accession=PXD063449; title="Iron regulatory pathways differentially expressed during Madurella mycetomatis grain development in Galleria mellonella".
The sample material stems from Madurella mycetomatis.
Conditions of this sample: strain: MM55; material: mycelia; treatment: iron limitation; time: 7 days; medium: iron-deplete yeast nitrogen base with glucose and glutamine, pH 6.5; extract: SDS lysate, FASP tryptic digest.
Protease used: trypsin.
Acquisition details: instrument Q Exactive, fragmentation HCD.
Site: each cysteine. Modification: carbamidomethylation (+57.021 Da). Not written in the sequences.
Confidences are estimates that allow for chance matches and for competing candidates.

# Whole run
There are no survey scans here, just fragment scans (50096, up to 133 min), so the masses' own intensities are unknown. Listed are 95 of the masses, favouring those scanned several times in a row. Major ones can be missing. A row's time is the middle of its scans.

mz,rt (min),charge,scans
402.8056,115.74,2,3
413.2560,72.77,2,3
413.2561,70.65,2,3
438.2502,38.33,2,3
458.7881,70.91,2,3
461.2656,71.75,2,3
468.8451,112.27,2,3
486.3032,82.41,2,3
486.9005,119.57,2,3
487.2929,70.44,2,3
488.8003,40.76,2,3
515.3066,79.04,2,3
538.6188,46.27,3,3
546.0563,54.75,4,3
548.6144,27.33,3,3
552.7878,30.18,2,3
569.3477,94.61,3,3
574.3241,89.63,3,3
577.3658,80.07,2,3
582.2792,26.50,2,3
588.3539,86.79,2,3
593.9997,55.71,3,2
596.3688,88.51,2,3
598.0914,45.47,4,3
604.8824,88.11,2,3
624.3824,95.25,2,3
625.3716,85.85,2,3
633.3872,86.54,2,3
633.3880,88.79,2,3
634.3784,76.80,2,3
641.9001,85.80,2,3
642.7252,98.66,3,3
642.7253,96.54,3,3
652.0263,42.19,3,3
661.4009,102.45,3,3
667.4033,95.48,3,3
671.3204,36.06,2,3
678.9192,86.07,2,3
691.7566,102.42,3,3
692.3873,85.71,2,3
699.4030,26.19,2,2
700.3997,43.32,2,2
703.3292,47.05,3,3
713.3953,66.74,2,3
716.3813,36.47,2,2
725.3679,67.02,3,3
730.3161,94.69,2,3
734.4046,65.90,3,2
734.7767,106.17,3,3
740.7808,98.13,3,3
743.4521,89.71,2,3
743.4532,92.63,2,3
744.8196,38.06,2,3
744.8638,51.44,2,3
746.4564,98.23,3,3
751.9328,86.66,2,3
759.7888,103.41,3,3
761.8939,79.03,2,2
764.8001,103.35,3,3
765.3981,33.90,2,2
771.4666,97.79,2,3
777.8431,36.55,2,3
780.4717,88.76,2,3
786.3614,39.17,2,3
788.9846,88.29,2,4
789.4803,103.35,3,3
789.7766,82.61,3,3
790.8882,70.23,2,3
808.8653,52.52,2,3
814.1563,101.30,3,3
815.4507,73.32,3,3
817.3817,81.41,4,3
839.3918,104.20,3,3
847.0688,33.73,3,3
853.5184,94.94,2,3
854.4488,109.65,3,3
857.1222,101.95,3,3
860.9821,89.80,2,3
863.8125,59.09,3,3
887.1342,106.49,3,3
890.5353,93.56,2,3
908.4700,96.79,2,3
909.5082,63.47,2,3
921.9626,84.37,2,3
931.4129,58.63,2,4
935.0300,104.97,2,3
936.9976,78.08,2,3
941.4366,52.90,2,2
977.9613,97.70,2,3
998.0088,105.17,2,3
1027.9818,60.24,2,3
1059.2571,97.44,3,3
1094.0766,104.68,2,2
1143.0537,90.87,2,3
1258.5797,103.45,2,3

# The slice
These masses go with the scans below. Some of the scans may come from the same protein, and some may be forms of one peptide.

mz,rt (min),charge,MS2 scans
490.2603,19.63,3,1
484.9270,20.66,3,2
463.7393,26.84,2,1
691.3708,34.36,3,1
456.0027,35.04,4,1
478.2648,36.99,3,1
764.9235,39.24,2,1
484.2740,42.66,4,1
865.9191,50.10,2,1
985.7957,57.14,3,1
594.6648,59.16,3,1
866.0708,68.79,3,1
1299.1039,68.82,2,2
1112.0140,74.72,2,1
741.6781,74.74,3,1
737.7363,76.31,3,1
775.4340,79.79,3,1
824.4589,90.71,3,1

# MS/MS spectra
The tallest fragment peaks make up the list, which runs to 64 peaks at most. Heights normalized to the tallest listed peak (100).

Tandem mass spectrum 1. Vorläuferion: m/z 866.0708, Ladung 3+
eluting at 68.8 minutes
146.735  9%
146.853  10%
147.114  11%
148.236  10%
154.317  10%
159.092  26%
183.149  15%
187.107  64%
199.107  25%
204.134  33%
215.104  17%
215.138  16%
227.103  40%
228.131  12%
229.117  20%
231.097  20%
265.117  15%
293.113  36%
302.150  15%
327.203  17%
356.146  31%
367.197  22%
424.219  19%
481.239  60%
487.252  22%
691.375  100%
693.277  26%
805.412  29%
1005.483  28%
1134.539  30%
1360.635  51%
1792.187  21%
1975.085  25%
Annotation:
  147.114 y(1) +K
  204.134 y(2) +G
  367.197 y(3) +Y
  424.219 y(4) +G
  481.239 y(5) +G
  691.375 y(7) +PL
  805.412 y(8) +N
  1134.539 y(11) +EAE
  1360.635 y(13) +PE
  215.104 b(2) +DV
  693.277 b(6)
  187.107 a(2)
  199.107 TP internal
  215.138 LT internal
  227.103 PE internal
  229.117 EV internal
  231.097 TE internal
  265.117 YE-CO internal
  293.113 YE internal
  356.146 PEE internal
Possible sequences:
* DVYEGEVTELTPEEAENPLGGYGK (0.99)

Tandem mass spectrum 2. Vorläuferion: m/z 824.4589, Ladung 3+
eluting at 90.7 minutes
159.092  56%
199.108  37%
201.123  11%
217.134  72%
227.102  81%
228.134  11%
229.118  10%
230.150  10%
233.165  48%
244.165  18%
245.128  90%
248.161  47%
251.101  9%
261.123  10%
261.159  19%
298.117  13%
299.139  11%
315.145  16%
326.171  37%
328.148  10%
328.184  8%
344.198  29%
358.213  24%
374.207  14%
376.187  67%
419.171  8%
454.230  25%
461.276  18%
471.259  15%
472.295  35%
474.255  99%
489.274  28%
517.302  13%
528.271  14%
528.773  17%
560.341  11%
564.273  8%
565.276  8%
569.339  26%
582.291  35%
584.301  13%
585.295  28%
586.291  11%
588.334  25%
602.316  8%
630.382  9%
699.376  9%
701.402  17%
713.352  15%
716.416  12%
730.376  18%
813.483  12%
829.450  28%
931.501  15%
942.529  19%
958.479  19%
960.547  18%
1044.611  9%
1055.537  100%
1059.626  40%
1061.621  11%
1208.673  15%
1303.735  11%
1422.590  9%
Annotation:
  248.161 y(2) +TK
  474.255 y(4) +PE
  602.316 y(5) +Q
  730.376 y(6) +Q
  829.450 y(7) +V
  958.479 y(8) +E
  1055.537 y(9) +P
  528.271 y(9)^2+
  942.529 y(16)^2+
  261.159 b(2) +FL
  376.187 b(3) +D
  489.274 b(4) +L
  588.334 b(5) +V
  813.483 b(7) +KP
  960.547 b(8) +F
  1059.626 b(9) +V
  1303.735 b(11) +PF
  230.150 y(2)-H2O
  229.118 y(4)-NH3^2+
  584.301 y(5)-H2O
  585.295 y(5)-NH3
  713.352 y(6)-NH3
  471.259 b(4)-H2O
  233.165 a(2)
  461.276 a(4)
  560.341 a(5)
  199.108 PE-CO internal
  217.134 PF-CO internal
  227.102 PE internal
  228.134 VQ internal
  245.128 PF internal
  326.171 PEV internal
  328.148 PET internal
  328.184 DLV internal
  344.198 PFV internal
  358.213 PFL internal
  454.230 PEVQ internal
  472.295 VKPF internal
  582.291 PEVQQ internal
  701.402 PFVPFL internal
  528.773 y(9)^2+ M+1
Possible sequences:
* FLDLVKPFVPFLPEVQQPETK (0.99)

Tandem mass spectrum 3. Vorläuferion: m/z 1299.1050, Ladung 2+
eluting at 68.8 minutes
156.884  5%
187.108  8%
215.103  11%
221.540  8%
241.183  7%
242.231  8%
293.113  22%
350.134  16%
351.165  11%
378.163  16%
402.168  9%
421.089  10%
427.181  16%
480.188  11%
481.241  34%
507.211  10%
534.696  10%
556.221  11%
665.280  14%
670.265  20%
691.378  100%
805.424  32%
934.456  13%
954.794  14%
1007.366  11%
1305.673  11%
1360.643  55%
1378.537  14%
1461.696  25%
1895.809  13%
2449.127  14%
Annotation:
  481.241 y(5)
  691.378 y(7) +PL
  805.424 y(8) +N
  934.456 y(9) +E
  1360.643 y(13)
  1461.696 y(14) +T
  215.103 b(2) +DV
  378.163 b(3) +Y
  507.211 b(4) +E
  187.108 a(2)
  293.113 YE internal
  350.134 YEG internal
  427.181 PEEA internal
  670.265 PEEAEN internal
Possible sequences:
* DVYEGEVTELTPEEAENPLGGYGK selected as M+1 (0.90)

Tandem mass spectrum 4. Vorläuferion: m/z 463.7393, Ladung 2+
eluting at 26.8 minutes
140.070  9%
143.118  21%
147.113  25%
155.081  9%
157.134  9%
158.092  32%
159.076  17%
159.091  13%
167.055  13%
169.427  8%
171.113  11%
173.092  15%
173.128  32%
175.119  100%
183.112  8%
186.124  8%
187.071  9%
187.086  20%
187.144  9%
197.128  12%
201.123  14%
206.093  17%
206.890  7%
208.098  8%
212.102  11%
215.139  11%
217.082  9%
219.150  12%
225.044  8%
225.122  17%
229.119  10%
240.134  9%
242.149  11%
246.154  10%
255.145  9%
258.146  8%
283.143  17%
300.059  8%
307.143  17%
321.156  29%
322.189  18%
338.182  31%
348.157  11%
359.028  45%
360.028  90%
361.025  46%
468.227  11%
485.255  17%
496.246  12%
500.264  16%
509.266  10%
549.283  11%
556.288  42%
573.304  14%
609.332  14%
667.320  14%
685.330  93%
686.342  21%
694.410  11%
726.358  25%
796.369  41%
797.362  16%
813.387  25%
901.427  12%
Annotation:
  175.119 y(1) +R
  338.182 y(2) +Y
  485.255 y(3) +F
  556.288 y(4) +A
  685.330 y(5) +E
  813.387 y(6) +Q
  242.149 b(2) +LQ
  158.092 y(1)-NH3
  321.156 y(2)-NH3
  468.227 y(3)-NH3
  667.320 y(5)-H2O
  796.369 y(6)-NH3
  225.122 b(2)-NH3
  348.157 EAF internal
Possible sequences:
* LQEAFYR (0.99)

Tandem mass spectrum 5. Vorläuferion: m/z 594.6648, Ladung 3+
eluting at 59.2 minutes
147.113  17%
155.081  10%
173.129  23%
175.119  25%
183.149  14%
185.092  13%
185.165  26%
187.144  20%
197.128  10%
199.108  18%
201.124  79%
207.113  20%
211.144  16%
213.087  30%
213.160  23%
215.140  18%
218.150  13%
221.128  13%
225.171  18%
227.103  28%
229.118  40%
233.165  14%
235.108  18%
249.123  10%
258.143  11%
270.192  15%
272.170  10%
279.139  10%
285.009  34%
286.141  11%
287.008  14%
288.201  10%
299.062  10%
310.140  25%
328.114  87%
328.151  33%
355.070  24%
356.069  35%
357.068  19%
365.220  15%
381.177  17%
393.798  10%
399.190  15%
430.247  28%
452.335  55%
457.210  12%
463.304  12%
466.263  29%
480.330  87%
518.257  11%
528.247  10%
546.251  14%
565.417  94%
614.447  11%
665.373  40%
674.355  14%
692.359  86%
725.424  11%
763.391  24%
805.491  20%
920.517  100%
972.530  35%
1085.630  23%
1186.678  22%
Annotation: none made
Possible sequences: unidentified

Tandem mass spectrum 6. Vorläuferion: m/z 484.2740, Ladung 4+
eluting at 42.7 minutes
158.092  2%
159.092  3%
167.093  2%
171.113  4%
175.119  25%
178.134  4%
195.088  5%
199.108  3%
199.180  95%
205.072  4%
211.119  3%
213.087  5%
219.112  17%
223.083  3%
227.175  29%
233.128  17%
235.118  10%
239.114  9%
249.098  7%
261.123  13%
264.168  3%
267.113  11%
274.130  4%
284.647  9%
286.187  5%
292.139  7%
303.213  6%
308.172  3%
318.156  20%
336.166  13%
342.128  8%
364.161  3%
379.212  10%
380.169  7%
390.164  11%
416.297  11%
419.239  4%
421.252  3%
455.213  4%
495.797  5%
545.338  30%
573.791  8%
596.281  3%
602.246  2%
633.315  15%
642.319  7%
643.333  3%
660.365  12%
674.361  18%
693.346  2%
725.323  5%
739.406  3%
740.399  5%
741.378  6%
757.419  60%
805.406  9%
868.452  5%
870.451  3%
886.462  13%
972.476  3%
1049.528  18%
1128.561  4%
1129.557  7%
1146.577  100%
Annotation:
  175.119 y(1) +R
  303.213 y(2) +K
  416.297 y(3) +I
  545.338 y(4) +E
  660.365 y(5) +D
  757.419 y(6) +P
  379.212 y(6)^2+
  886.462 y(7) +E
  1049.528 y(8) +Y
  1146.577 y(9) +P
  573.791 y(9)^2+
  642.319 y(10)^2+ +H
  741.378 y(12)^2+ +PT
  227.175 b(2) +LL
  158.092 y(1)-NH3
  286.187 y(2)-NH3
  264.168 y(4)-H2O^2+
  643.333 y(5)-NH3
  739.406 y(6)-H2O
  740.399 y(6)-NH3
  868.452 y(7)-H2O
  1128.561 y(9)-H2O
  1129.557 y(9)-NH3
  633.315 y(10)-H2O^2+
  199.180 a(2)
  171.113 PT-CO internal
  199.108 PT internal
  211.119 TH-CO internal
  213.087 PD internal
  233.128 PY-CO internal
  235.118 HP internal
  239.114 TH internal
  261.123 PY internal
  318.156 PTH-H2O internal
  336.166 PTH internal
  342.128 EPD internal
  390.164 PYE internal
  455.213 PDEI internal
  596.281 PTHPY internal
  602.246 PYEPD internal
  725.323 PTHPYE internal
Possible sequences:
* LLIIPTHPYEPDEIKR (0.99)

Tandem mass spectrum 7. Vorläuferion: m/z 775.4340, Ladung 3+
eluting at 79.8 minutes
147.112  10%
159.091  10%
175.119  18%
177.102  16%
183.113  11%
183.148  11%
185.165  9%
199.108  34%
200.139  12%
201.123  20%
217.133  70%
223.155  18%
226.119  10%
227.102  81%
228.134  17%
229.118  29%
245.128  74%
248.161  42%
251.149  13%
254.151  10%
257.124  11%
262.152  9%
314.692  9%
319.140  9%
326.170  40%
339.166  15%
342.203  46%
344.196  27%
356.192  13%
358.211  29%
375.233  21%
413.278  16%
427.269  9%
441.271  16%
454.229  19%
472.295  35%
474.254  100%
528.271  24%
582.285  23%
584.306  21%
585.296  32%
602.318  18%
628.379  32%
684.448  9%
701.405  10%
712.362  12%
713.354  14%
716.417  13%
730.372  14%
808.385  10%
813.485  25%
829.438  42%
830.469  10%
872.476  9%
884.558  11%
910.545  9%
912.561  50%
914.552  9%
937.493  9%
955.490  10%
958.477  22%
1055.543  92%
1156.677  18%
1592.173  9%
Relative to scan 2, this peptide measures about 147.07 Da lighter. The peaks in common include that scan's y(2), y(4), y(5), y(6), y(7), y(8), y(9) and y(9)^2+. Moved by the same mass: scan 2's b(3) to 229.118 (b(2) here), b(4) to 342.203 (b(3) here), b(5) to 441.271 (b(4) here), b(8) to 813.485 (b(7) here), b(9) to 912.561 (b(8) here).
Annotation:
  147.112 y(1) +K
  248.161 y(2) +T
  474.254 y(4) +PE
  602.318 y(5) +Q
  730.372 y(6) +Q
  829.438 y(7) +V
  958.477 y(8) +E
  1055.543 y(9) +P
  528.271 y(9)^2+
  229.118 b(2) +LD
  342.203 b(3) +L
  441.271 b(4) +V
  813.485 b(7) +KPF
  912.561 b(8) +V
  1156.677 b(10) +PF
  584.306 y(5)-H2O
  712.362 y(6)-H2O
  713.354 y(6)-NH3
  201.123 a(2)
  413.278 a(4)
  884.558 a(8)
  199.108 PE-CO internal
  200.139 VQ-CO internal
  217.133 PF-CO internal
  226.119 QP internal
  227.102 PE internal
  228.134 VQ internal
  245.128 PF internal
  257.124 QQ internal
  326.170 PEV internal
  344.196 PFV internal
  356.192 VQQ internal
  358.211 PFL internal
  454.229 PEVQ internal
  472.295 VKPF internal
  582.285 PEVQQ internal
  701.405 PFVPFL internal
Possible sequences:
* LDLVKPFVPFLPEVQQPETK (0.99)

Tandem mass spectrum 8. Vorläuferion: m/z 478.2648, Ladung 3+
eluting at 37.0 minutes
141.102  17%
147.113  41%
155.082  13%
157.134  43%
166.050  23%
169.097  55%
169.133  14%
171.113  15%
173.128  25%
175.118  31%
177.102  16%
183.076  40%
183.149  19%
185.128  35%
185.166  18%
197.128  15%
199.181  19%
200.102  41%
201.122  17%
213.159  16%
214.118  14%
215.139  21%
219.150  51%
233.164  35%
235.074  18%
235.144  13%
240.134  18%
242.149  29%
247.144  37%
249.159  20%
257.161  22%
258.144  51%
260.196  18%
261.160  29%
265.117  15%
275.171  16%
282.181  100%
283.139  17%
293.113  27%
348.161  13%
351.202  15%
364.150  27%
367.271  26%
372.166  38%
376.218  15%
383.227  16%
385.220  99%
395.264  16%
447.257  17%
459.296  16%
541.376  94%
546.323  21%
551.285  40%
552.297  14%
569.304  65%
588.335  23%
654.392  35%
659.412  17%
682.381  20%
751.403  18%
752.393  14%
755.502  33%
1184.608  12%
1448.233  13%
Annotation:
  147.113 y(1) +K
  275.171 y(2) +Q
  459.296 y(4) +AI
  588.335 y(5) +E
  751.403 y(6) +Y
  385.220 b(3) +RLD
  569.304 b(5) +PS
  257.161 y(2)-H2O
  258.144 y(2)-NH3
  364.150 YEA internal
Possible sequences:
* RLDPSIYEAIQK (0.99)

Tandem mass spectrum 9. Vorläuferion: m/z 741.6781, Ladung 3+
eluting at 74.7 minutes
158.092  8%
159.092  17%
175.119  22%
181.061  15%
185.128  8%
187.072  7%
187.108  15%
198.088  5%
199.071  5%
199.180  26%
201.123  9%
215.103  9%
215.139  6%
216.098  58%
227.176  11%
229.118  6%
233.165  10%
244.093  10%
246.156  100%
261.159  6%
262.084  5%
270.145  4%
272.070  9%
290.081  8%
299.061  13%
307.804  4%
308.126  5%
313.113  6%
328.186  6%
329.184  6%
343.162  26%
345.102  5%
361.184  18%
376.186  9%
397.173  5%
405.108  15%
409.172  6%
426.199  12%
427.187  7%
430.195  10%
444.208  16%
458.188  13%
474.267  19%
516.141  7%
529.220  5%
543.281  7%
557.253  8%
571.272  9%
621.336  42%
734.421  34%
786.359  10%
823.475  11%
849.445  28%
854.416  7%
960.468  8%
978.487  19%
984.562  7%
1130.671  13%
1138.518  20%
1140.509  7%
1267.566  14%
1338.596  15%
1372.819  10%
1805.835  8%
Annotation:
  175.119 y(1) +R
  246.156 y(2) +A
  361.184 y(3) +D
  474.267 y(4) +L
  621.336 y(5) +F
  734.421 y(6) +L
  849.445 y(7) +D
  978.487 y(8) +E
  1138.518 y(9) +C
  1267.566 y(10) +E
  1338.596 y(11) +A
  216.098 b(2) +SQ
  329.184 b(3) +I
  444.208 b(4) +D
  543.281 b(5) +V
  786.359 b(7) +QD
  158.092 y(1)-NH3
  960.468 y(8)-H2O
  198.088 b(2)-H2O
  199.071 b(2)-NH3
  426.199 b(4)-H2O
  187.072 DA internal
  187.108 DV-CO internal
  201.123 ID-CO internal
  215.103 DV internal
  229.118 ID internal
  233.165 LF-CO internal
  244.093 QD internal
  261.159 LF internal
  262.084 EC-CO internal
  272.070 EC-H2O internal
  290.081 EC internal
  328.186 IDV internal
  343.162 DVQ internal
  376.186 DLF internal
  405.108 CED internal
  458.188 DVQD internal
Possible sequences:
* SQIDVQDVAECEDLFLDAR (0.99)

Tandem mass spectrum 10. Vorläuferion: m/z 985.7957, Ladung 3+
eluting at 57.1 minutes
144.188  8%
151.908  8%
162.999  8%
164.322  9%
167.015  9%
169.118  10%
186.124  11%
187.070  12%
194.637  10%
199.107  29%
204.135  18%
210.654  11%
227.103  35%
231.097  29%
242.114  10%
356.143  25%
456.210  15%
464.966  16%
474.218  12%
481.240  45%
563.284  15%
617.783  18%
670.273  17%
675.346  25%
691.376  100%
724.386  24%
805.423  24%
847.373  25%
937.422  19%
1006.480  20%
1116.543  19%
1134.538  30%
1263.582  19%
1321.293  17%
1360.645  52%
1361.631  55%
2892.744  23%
Annotation:
  204.135 y(2) +GK
  481.240 y(5) +GGY
  691.376 y(7) +PL
  805.423 y(8) +N
  1134.538 y(11) +EAE
  1263.582 y(12) +E
  1360.645 y(13) +P
  231.097 b(2) +ET
  474.218 b(4) +KD
  186.124 y(2)-H2O
  1116.543 y(11)-H2O
  456.210 b(4)-H2O
  847.373 b(7)-H2O
  617.783 b(11)-NH3^2+
  187.070 EG internal
  199.107 TP internal
  227.103 PE internal
  356.143 PEE internal
Possible sequences:
* ETKDVYEGEVTELTPEEAENPLGGYGK selected as M+1 (0.90)

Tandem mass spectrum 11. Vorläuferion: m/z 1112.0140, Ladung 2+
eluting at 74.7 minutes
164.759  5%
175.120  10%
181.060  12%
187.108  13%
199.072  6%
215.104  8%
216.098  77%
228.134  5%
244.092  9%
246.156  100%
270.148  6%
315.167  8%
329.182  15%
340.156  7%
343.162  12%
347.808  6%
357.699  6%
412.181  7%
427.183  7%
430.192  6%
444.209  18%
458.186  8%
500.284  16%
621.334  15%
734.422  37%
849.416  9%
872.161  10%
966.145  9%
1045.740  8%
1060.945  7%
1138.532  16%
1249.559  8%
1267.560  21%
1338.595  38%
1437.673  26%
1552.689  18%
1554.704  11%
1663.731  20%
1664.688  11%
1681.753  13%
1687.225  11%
Same neutral mass as scan 9, at another charge and at about the same time. Recurring here: that scan's b(4), y(1), y(2), y(5), y(6), y(9), y(10) and y(11).
Annotation:
  175.120 y(1) +R
  246.156 y(2) +A
  621.334 y(5) +FLD
  734.422 y(6) +L
  1138.532 y(9) +CED
  1267.560 y(10) +E
  1338.595 y(11) +A
  1437.673 y(12) +V
  1552.689 y(13) +D
  216.098 b(2) +SQ
  329.182 b(3) +I
  444.209 b(4) +D
  1249.559 y(10)-H2O
  1663.731 y(14)-NH3
  199.072 b(2)-NH3
  427.183 b(4)-NH3
  187.108 DV-CO internal
  215.104 DV internal
  228.134 VQ internal
  244.092 QD internal
  343.162 DVQ internal
  458.186 DVQD internal
Possible sequences:
* SQIDVQDVAECEDLFLDAR (0.99)

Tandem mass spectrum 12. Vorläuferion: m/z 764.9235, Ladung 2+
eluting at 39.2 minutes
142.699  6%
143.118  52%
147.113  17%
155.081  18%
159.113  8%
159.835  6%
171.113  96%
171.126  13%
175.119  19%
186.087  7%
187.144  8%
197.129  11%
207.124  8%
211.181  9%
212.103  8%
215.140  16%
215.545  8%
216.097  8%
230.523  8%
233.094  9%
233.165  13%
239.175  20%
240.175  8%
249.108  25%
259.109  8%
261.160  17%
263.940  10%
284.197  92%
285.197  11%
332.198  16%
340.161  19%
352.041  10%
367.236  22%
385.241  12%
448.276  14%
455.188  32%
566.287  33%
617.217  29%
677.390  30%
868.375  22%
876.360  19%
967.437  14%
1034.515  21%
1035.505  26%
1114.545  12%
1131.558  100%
Annotation:
  147.113 y(1) +K
  448.276 y(4) +TTV
  677.390 y(6) +TQ
  1034.515 y(10)
  1131.558 y(11) +P
  566.287 y(11)^2+
  171.113 b(2) +GI
  284.197 b(3) +L
  1114.545 y(11)-NH3
  143.118 a(2)
  155.081 PG internal
  186.087 GQ internal
  212.103 PGG internal
  340.161 PGGQ internal
  455.188 PGGQD internal
Possible sequences:
* GILLPGGQDTQTTVK selected as M+1 (0.99)

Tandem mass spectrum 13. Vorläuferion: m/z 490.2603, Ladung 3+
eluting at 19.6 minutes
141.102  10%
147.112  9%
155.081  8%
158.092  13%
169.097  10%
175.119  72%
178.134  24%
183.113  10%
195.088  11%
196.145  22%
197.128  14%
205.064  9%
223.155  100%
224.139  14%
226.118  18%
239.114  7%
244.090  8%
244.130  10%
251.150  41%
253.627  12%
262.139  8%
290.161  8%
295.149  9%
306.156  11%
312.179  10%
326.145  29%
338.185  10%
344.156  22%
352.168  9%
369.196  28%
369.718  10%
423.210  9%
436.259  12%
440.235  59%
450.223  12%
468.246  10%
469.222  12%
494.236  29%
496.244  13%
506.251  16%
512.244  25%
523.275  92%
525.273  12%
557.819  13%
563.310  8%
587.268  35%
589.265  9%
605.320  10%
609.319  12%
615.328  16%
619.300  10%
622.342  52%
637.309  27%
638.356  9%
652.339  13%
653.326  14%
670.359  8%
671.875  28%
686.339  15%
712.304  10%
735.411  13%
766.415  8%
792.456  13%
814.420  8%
Annotation:
  175.119 y(1) +R
  312.179 y(2) +H
  369.196 y(3) +G
  440.235 y(4) +A
  587.268 y(5) +M(+15.99)
  686.339 y(6) +V
  670.359 b(6)
  158.092 y(1)-NH3
  295.149 y(2)-NH3
  352.168 y(3)-NH3
  423.210 y(4)-NH3
  523.275 y(5)-CH4SO
  622.342 y(6)-CH4SO
  605.320 y(11)-H2O^2+
  224.139 b(2)-H2O
  468.246 b(4)-NH3
  652.339 b(6)-H2O
  653.326 b(6)-NH3
  766.415 b(7)-NH3
Possible sequences:
* QLKDQGLVM(+15.99)AGHR (0.99)

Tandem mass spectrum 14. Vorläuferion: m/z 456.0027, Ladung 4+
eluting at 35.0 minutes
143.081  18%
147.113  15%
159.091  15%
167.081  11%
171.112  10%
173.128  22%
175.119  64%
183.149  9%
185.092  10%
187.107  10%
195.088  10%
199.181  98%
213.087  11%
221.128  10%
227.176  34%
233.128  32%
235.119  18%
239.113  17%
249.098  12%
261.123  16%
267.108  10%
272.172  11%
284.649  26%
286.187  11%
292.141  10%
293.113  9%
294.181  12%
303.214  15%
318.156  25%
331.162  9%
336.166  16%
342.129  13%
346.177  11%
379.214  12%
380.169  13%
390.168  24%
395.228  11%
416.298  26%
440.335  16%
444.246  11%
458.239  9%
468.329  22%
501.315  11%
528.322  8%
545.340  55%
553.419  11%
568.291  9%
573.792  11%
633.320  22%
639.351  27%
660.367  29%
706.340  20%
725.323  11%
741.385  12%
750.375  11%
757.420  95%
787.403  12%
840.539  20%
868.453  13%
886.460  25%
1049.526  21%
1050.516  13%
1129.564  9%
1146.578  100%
Against scan 6, this peptide measures about 113.09 Da lighter. Shared peaks include scan 6's y(4), y(5), y(6), y(6)^2+, y(7), y(8), y(9) and y(9)^2+.
Annotation:
  175.119 y(1) +R
  303.214 y(2) +K
  416.298 y(3) +I
  545.340 y(4) +E
  660.367 y(5) +D
  757.420 y(6) +P
  379.214 y(6)^2+
  886.460 y(7) +E
  1049.526 y(8) +Y
  1146.578 y(9) +P
  573.792 y(9)^2+
  227.176 b(2) +LI
  286.187 y(2)-NH3
  868.453 y(7)-H2O
  633.320 y(10)-H2O^2+
  199.181 a(2)
  185.092 PD-CO internal
  213.087 PD internal
  233.128 PY-CO internal
  235.119 HP internal
  239.113 TH internal
  261.123 PY internal
  293.113 YE internal
  318.156 PTH-H2O internal
  336.166 PTH internal
  342.129 EPD internal
  390.168 PYE internal
  725.323 PTHPYE internal
Possible sequences:
* LIIPTHPYEPDEIKR (0.99)

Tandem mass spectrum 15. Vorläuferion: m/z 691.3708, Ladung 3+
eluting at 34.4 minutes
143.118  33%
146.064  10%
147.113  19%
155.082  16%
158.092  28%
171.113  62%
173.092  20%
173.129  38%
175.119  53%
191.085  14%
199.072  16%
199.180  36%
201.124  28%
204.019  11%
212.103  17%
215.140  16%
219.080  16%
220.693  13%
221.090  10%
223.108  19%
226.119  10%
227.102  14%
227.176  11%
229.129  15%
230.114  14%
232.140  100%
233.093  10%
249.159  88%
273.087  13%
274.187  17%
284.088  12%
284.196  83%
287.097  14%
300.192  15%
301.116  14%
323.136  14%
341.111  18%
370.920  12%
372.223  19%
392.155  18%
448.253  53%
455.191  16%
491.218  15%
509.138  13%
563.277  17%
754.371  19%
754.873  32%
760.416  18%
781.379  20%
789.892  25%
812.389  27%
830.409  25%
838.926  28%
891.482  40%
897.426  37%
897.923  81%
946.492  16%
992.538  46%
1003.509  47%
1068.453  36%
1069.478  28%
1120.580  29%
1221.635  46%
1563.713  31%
Annotation:
  175.119 y(1) +R
  448.253 y(4) +TAT
  563.277 y(5) +D
  891.482 y(8) +TVK
  992.538 y(9) +T
  1120.580 y(10) +Q
  1221.635 y(11) +T
  789.892 y(15)^2+
  171.113 b(2) +GI
  284.196 b(3) +L
  158.092 y(1)-NH3
  781.379 y(15)-NH3^2+
  143.118 a(2)
  212.103 PGG internal
  301.116 GQD internal
  455.191 PGGQD internal
Possible sequences:
* GILLPGGQDTQTTVKDTATR (0.99)

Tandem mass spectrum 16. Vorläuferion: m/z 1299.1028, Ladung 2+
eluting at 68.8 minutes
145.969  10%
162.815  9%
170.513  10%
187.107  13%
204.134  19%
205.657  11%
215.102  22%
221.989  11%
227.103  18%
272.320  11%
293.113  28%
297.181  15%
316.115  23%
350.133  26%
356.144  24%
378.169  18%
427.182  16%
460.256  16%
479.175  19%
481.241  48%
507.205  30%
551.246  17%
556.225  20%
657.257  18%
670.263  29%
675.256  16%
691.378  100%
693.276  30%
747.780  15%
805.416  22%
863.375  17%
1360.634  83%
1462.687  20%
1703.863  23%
Annotation:
  204.134 y(2) +GK
  481.241 y(5) +GGY
  691.378 y(7) +PL
  805.416 y(8) +N
  1360.634 y(13)
  215.102 b(2) +DV
  378.169 b(3) +Y
  507.205 b(4) +E
  693.276 b(6) +GE
  1462.687 b(13)
  675.256 b(6)-H2O
  187.107 a(2)
  227.103 PE internal
  293.113 YE internal
  316.115 EGE internal
  350.133 YEG internal
  356.144 PEE internal
  427.182 PEEA internal
  479.175 YEGE internal
  556.225 PEEAE internal
Possible sequences:
* DVYEGEVTELTPEEAENPLGGYGK selected as M+1 (0.90)

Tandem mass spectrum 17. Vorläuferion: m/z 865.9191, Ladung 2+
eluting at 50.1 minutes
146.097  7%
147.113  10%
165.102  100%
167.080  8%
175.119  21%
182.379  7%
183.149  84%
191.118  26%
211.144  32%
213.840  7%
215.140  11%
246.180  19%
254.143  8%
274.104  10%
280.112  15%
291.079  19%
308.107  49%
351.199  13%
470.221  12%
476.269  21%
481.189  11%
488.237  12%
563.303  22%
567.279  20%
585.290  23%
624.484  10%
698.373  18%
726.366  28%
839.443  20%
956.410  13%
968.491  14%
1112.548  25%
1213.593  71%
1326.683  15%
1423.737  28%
Annotation:
  147.113 y(1) +K
  246.180 y(2) +V
  476.269 y(4) +TE
  563.303 y(5) +S
  726.366 y(6) +Y
  839.443 y(7) +I
  968.491 y(8) +E
  1112.548 y(10) +GS
  1213.593 y(11) +T
  1326.683 y(12) +I
  1423.737 y(13) +P
  308.107 b(2) +FC
  280.112 a(2)
  183.149 PI-CO internal
  211.144 PI internal
  215.140 IT internal
  274.104 GSE internal
  481.189 YSTE internal
  585.290 PITGSE internal
Possible sequences:
* FCPITGSEIYSTEVK (0.99)

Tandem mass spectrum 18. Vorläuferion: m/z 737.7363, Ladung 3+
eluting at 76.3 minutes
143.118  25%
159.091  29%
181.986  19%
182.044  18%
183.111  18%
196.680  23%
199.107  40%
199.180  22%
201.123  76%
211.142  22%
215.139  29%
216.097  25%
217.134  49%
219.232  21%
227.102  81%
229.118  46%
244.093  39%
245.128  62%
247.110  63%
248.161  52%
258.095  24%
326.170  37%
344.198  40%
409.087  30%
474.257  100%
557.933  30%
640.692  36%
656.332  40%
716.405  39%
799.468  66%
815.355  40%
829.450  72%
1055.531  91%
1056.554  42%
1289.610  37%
Against scan 7, this peptide measures about 113.09 Da lighter. Shared peaks include scan 7's y(2), y(4), y(7) and y(9). Shifted by that mass: that scan's b(8) to 799.468 (b(7) here).
Annotation:
  248.161 y(2) +TK
  474.257 y(4) +PE
  829.450 y(7) +VQQ
  1055.531 y(9) +PE
  229.118 b(2) +DL
  799.468 b(7)
  201.123 a(2)
  326.170 PEV internal
  344.198 PFV internal
Possible sequences:
* DLVKPFVPFLPEVQQPETK (0.80)

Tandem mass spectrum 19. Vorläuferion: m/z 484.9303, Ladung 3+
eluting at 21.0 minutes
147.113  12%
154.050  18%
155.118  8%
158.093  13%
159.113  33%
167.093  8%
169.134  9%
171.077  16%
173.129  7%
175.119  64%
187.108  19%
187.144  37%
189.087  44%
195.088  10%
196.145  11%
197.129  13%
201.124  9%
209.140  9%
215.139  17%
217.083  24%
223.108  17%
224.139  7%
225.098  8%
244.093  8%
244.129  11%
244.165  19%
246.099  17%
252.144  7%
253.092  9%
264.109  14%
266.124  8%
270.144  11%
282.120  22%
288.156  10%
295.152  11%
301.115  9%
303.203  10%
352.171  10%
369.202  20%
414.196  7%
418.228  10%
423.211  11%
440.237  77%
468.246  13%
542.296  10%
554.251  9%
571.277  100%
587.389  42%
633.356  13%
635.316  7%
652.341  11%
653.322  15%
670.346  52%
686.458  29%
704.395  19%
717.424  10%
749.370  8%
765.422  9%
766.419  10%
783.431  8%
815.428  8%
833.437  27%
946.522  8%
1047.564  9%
Compared with scan 13, the neutral mass is about 15.99 Da lighter. Shared peaks include scan 13's b(6), y(1), y(3) and y(4). Moved by the same mass: scan 13's y(5) to 571.277.
Annotation:
  175.119 y(1) +R
  369.202 y(3) +GH
  440.237 y(4) +A
  571.277 y(5) +M
  670.346 b(6)
  783.431 b(7) +L
  158.093 y(1)-NH3
  295.152 y(2)-NH3
  352.171 y(3)-NH3
  423.211 y(4)-NH3
  554.251 y(5)-NH3
  224.139 b(2)-H2O
  468.246 b(4)-NH3
  652.341 b(6)-H2O
  653.322 b(6)-NH3
  765.422 b(7)-H2O
  766.419 b(7)-NH3
  266.124 AGH internal
  301.115 DQG internal
  414.196 DQGL internal
Possible sequences:
* QLKDQGLVMAGHR (0.99)

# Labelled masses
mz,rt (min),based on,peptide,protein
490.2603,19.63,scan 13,QLKDQGLVM(+15.99)AGHR,Protein transport protein SEC61 subunit alpha (A0A175VZ81)
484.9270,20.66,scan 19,QLKDQGLVMAGHR,Protein transport protein SEC61 subunit alpha (A0A175VZ81)
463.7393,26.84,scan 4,LQEAFYR,Protein transport protein SEC61 subunit alpha (A0A175VZ81)
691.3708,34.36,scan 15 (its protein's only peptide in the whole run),GILLPGGQDTQTTVKDTATR,Uncharacterized protein (A0A175VR44) (rests on one peptide)
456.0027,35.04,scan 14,LIIPTHPYEPDEIKR,RuvB-like helicase (A0A175WI33)
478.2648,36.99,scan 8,RLDPSIYEAIQK,RuvB-like helicase (A0A175WI33)
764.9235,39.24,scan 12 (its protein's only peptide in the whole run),GILLPGGQDTQTTVK selected as M+1,Uncharacterized protein (A0A175VR44) (rests on one peptide)
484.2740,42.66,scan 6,LLIIPTHPYEPDEIKR,RuvB-like helicase (A0A175WI33)
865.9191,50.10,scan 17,FCPITGSEIYSTEVK,RuvB-like helicase (A0A175WI33)
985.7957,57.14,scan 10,ETKDVYEGEVTELTPEEAENPLGGYGK selected as M+1,RuvB-like helicase (A0A175WI33)
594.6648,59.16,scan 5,unknown,-
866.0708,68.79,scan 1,DVYEGEVTELTPEEAENPLGGYGK,RuvB-like helicase (A0A175WI33)
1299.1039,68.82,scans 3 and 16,DVYEGEVTELTPEEAENPLGGYGK selected as M+1,RuvB-like helicase (A0A175WI33)
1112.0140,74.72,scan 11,SQIDVQDVAECEDLFLDAR,RuvB-like helicase (A0A175WI33)
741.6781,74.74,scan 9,SQIDVQDVAECEDLFLDAR,RuvB-like helicase (A0A175WI33)
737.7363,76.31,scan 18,DLVKPFVPFLPEVQQPETK (uncertain),"Protein transport protein SEC61 subunit alpha (A0A175VZ81), if the peptide is right"
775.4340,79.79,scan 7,LDLVKPFVPFLPEVQQPETK,Protein transport protein SEC61 subunit alpha (A0A175VZ81)
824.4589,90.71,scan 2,FLDLVKPFVPFLPEVQQPETK,Protein transport protein SEC61 subunit alpha (A0A175VZ81)

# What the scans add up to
- Scans 1, 3, 6, 8, 9, 10, 11, 14, 16 and 17: 7 peptides of RuvB-like helicase (MMYC01_201191, A0A175WI33). These scans cover residues 94-108, 127-153, 172-183, 359-374 and 424-442 of its 458 residues.
- Scans 2, 4, 7, 13 and 19: 4 peptides of Protein transport protein SEC61 subunit alpha (MMYC01_206530, A0A175VZ81). These scans cover residues 6-26, 232-238 and 393-405 of its 476 residues. Scan 18 may belong here too.
- Scans 12 and 15: 2 peptides of Uncharacterized protein (MMYC01_210482, A0A175VR44). These scans cover residues 255-274 of its 365 residues.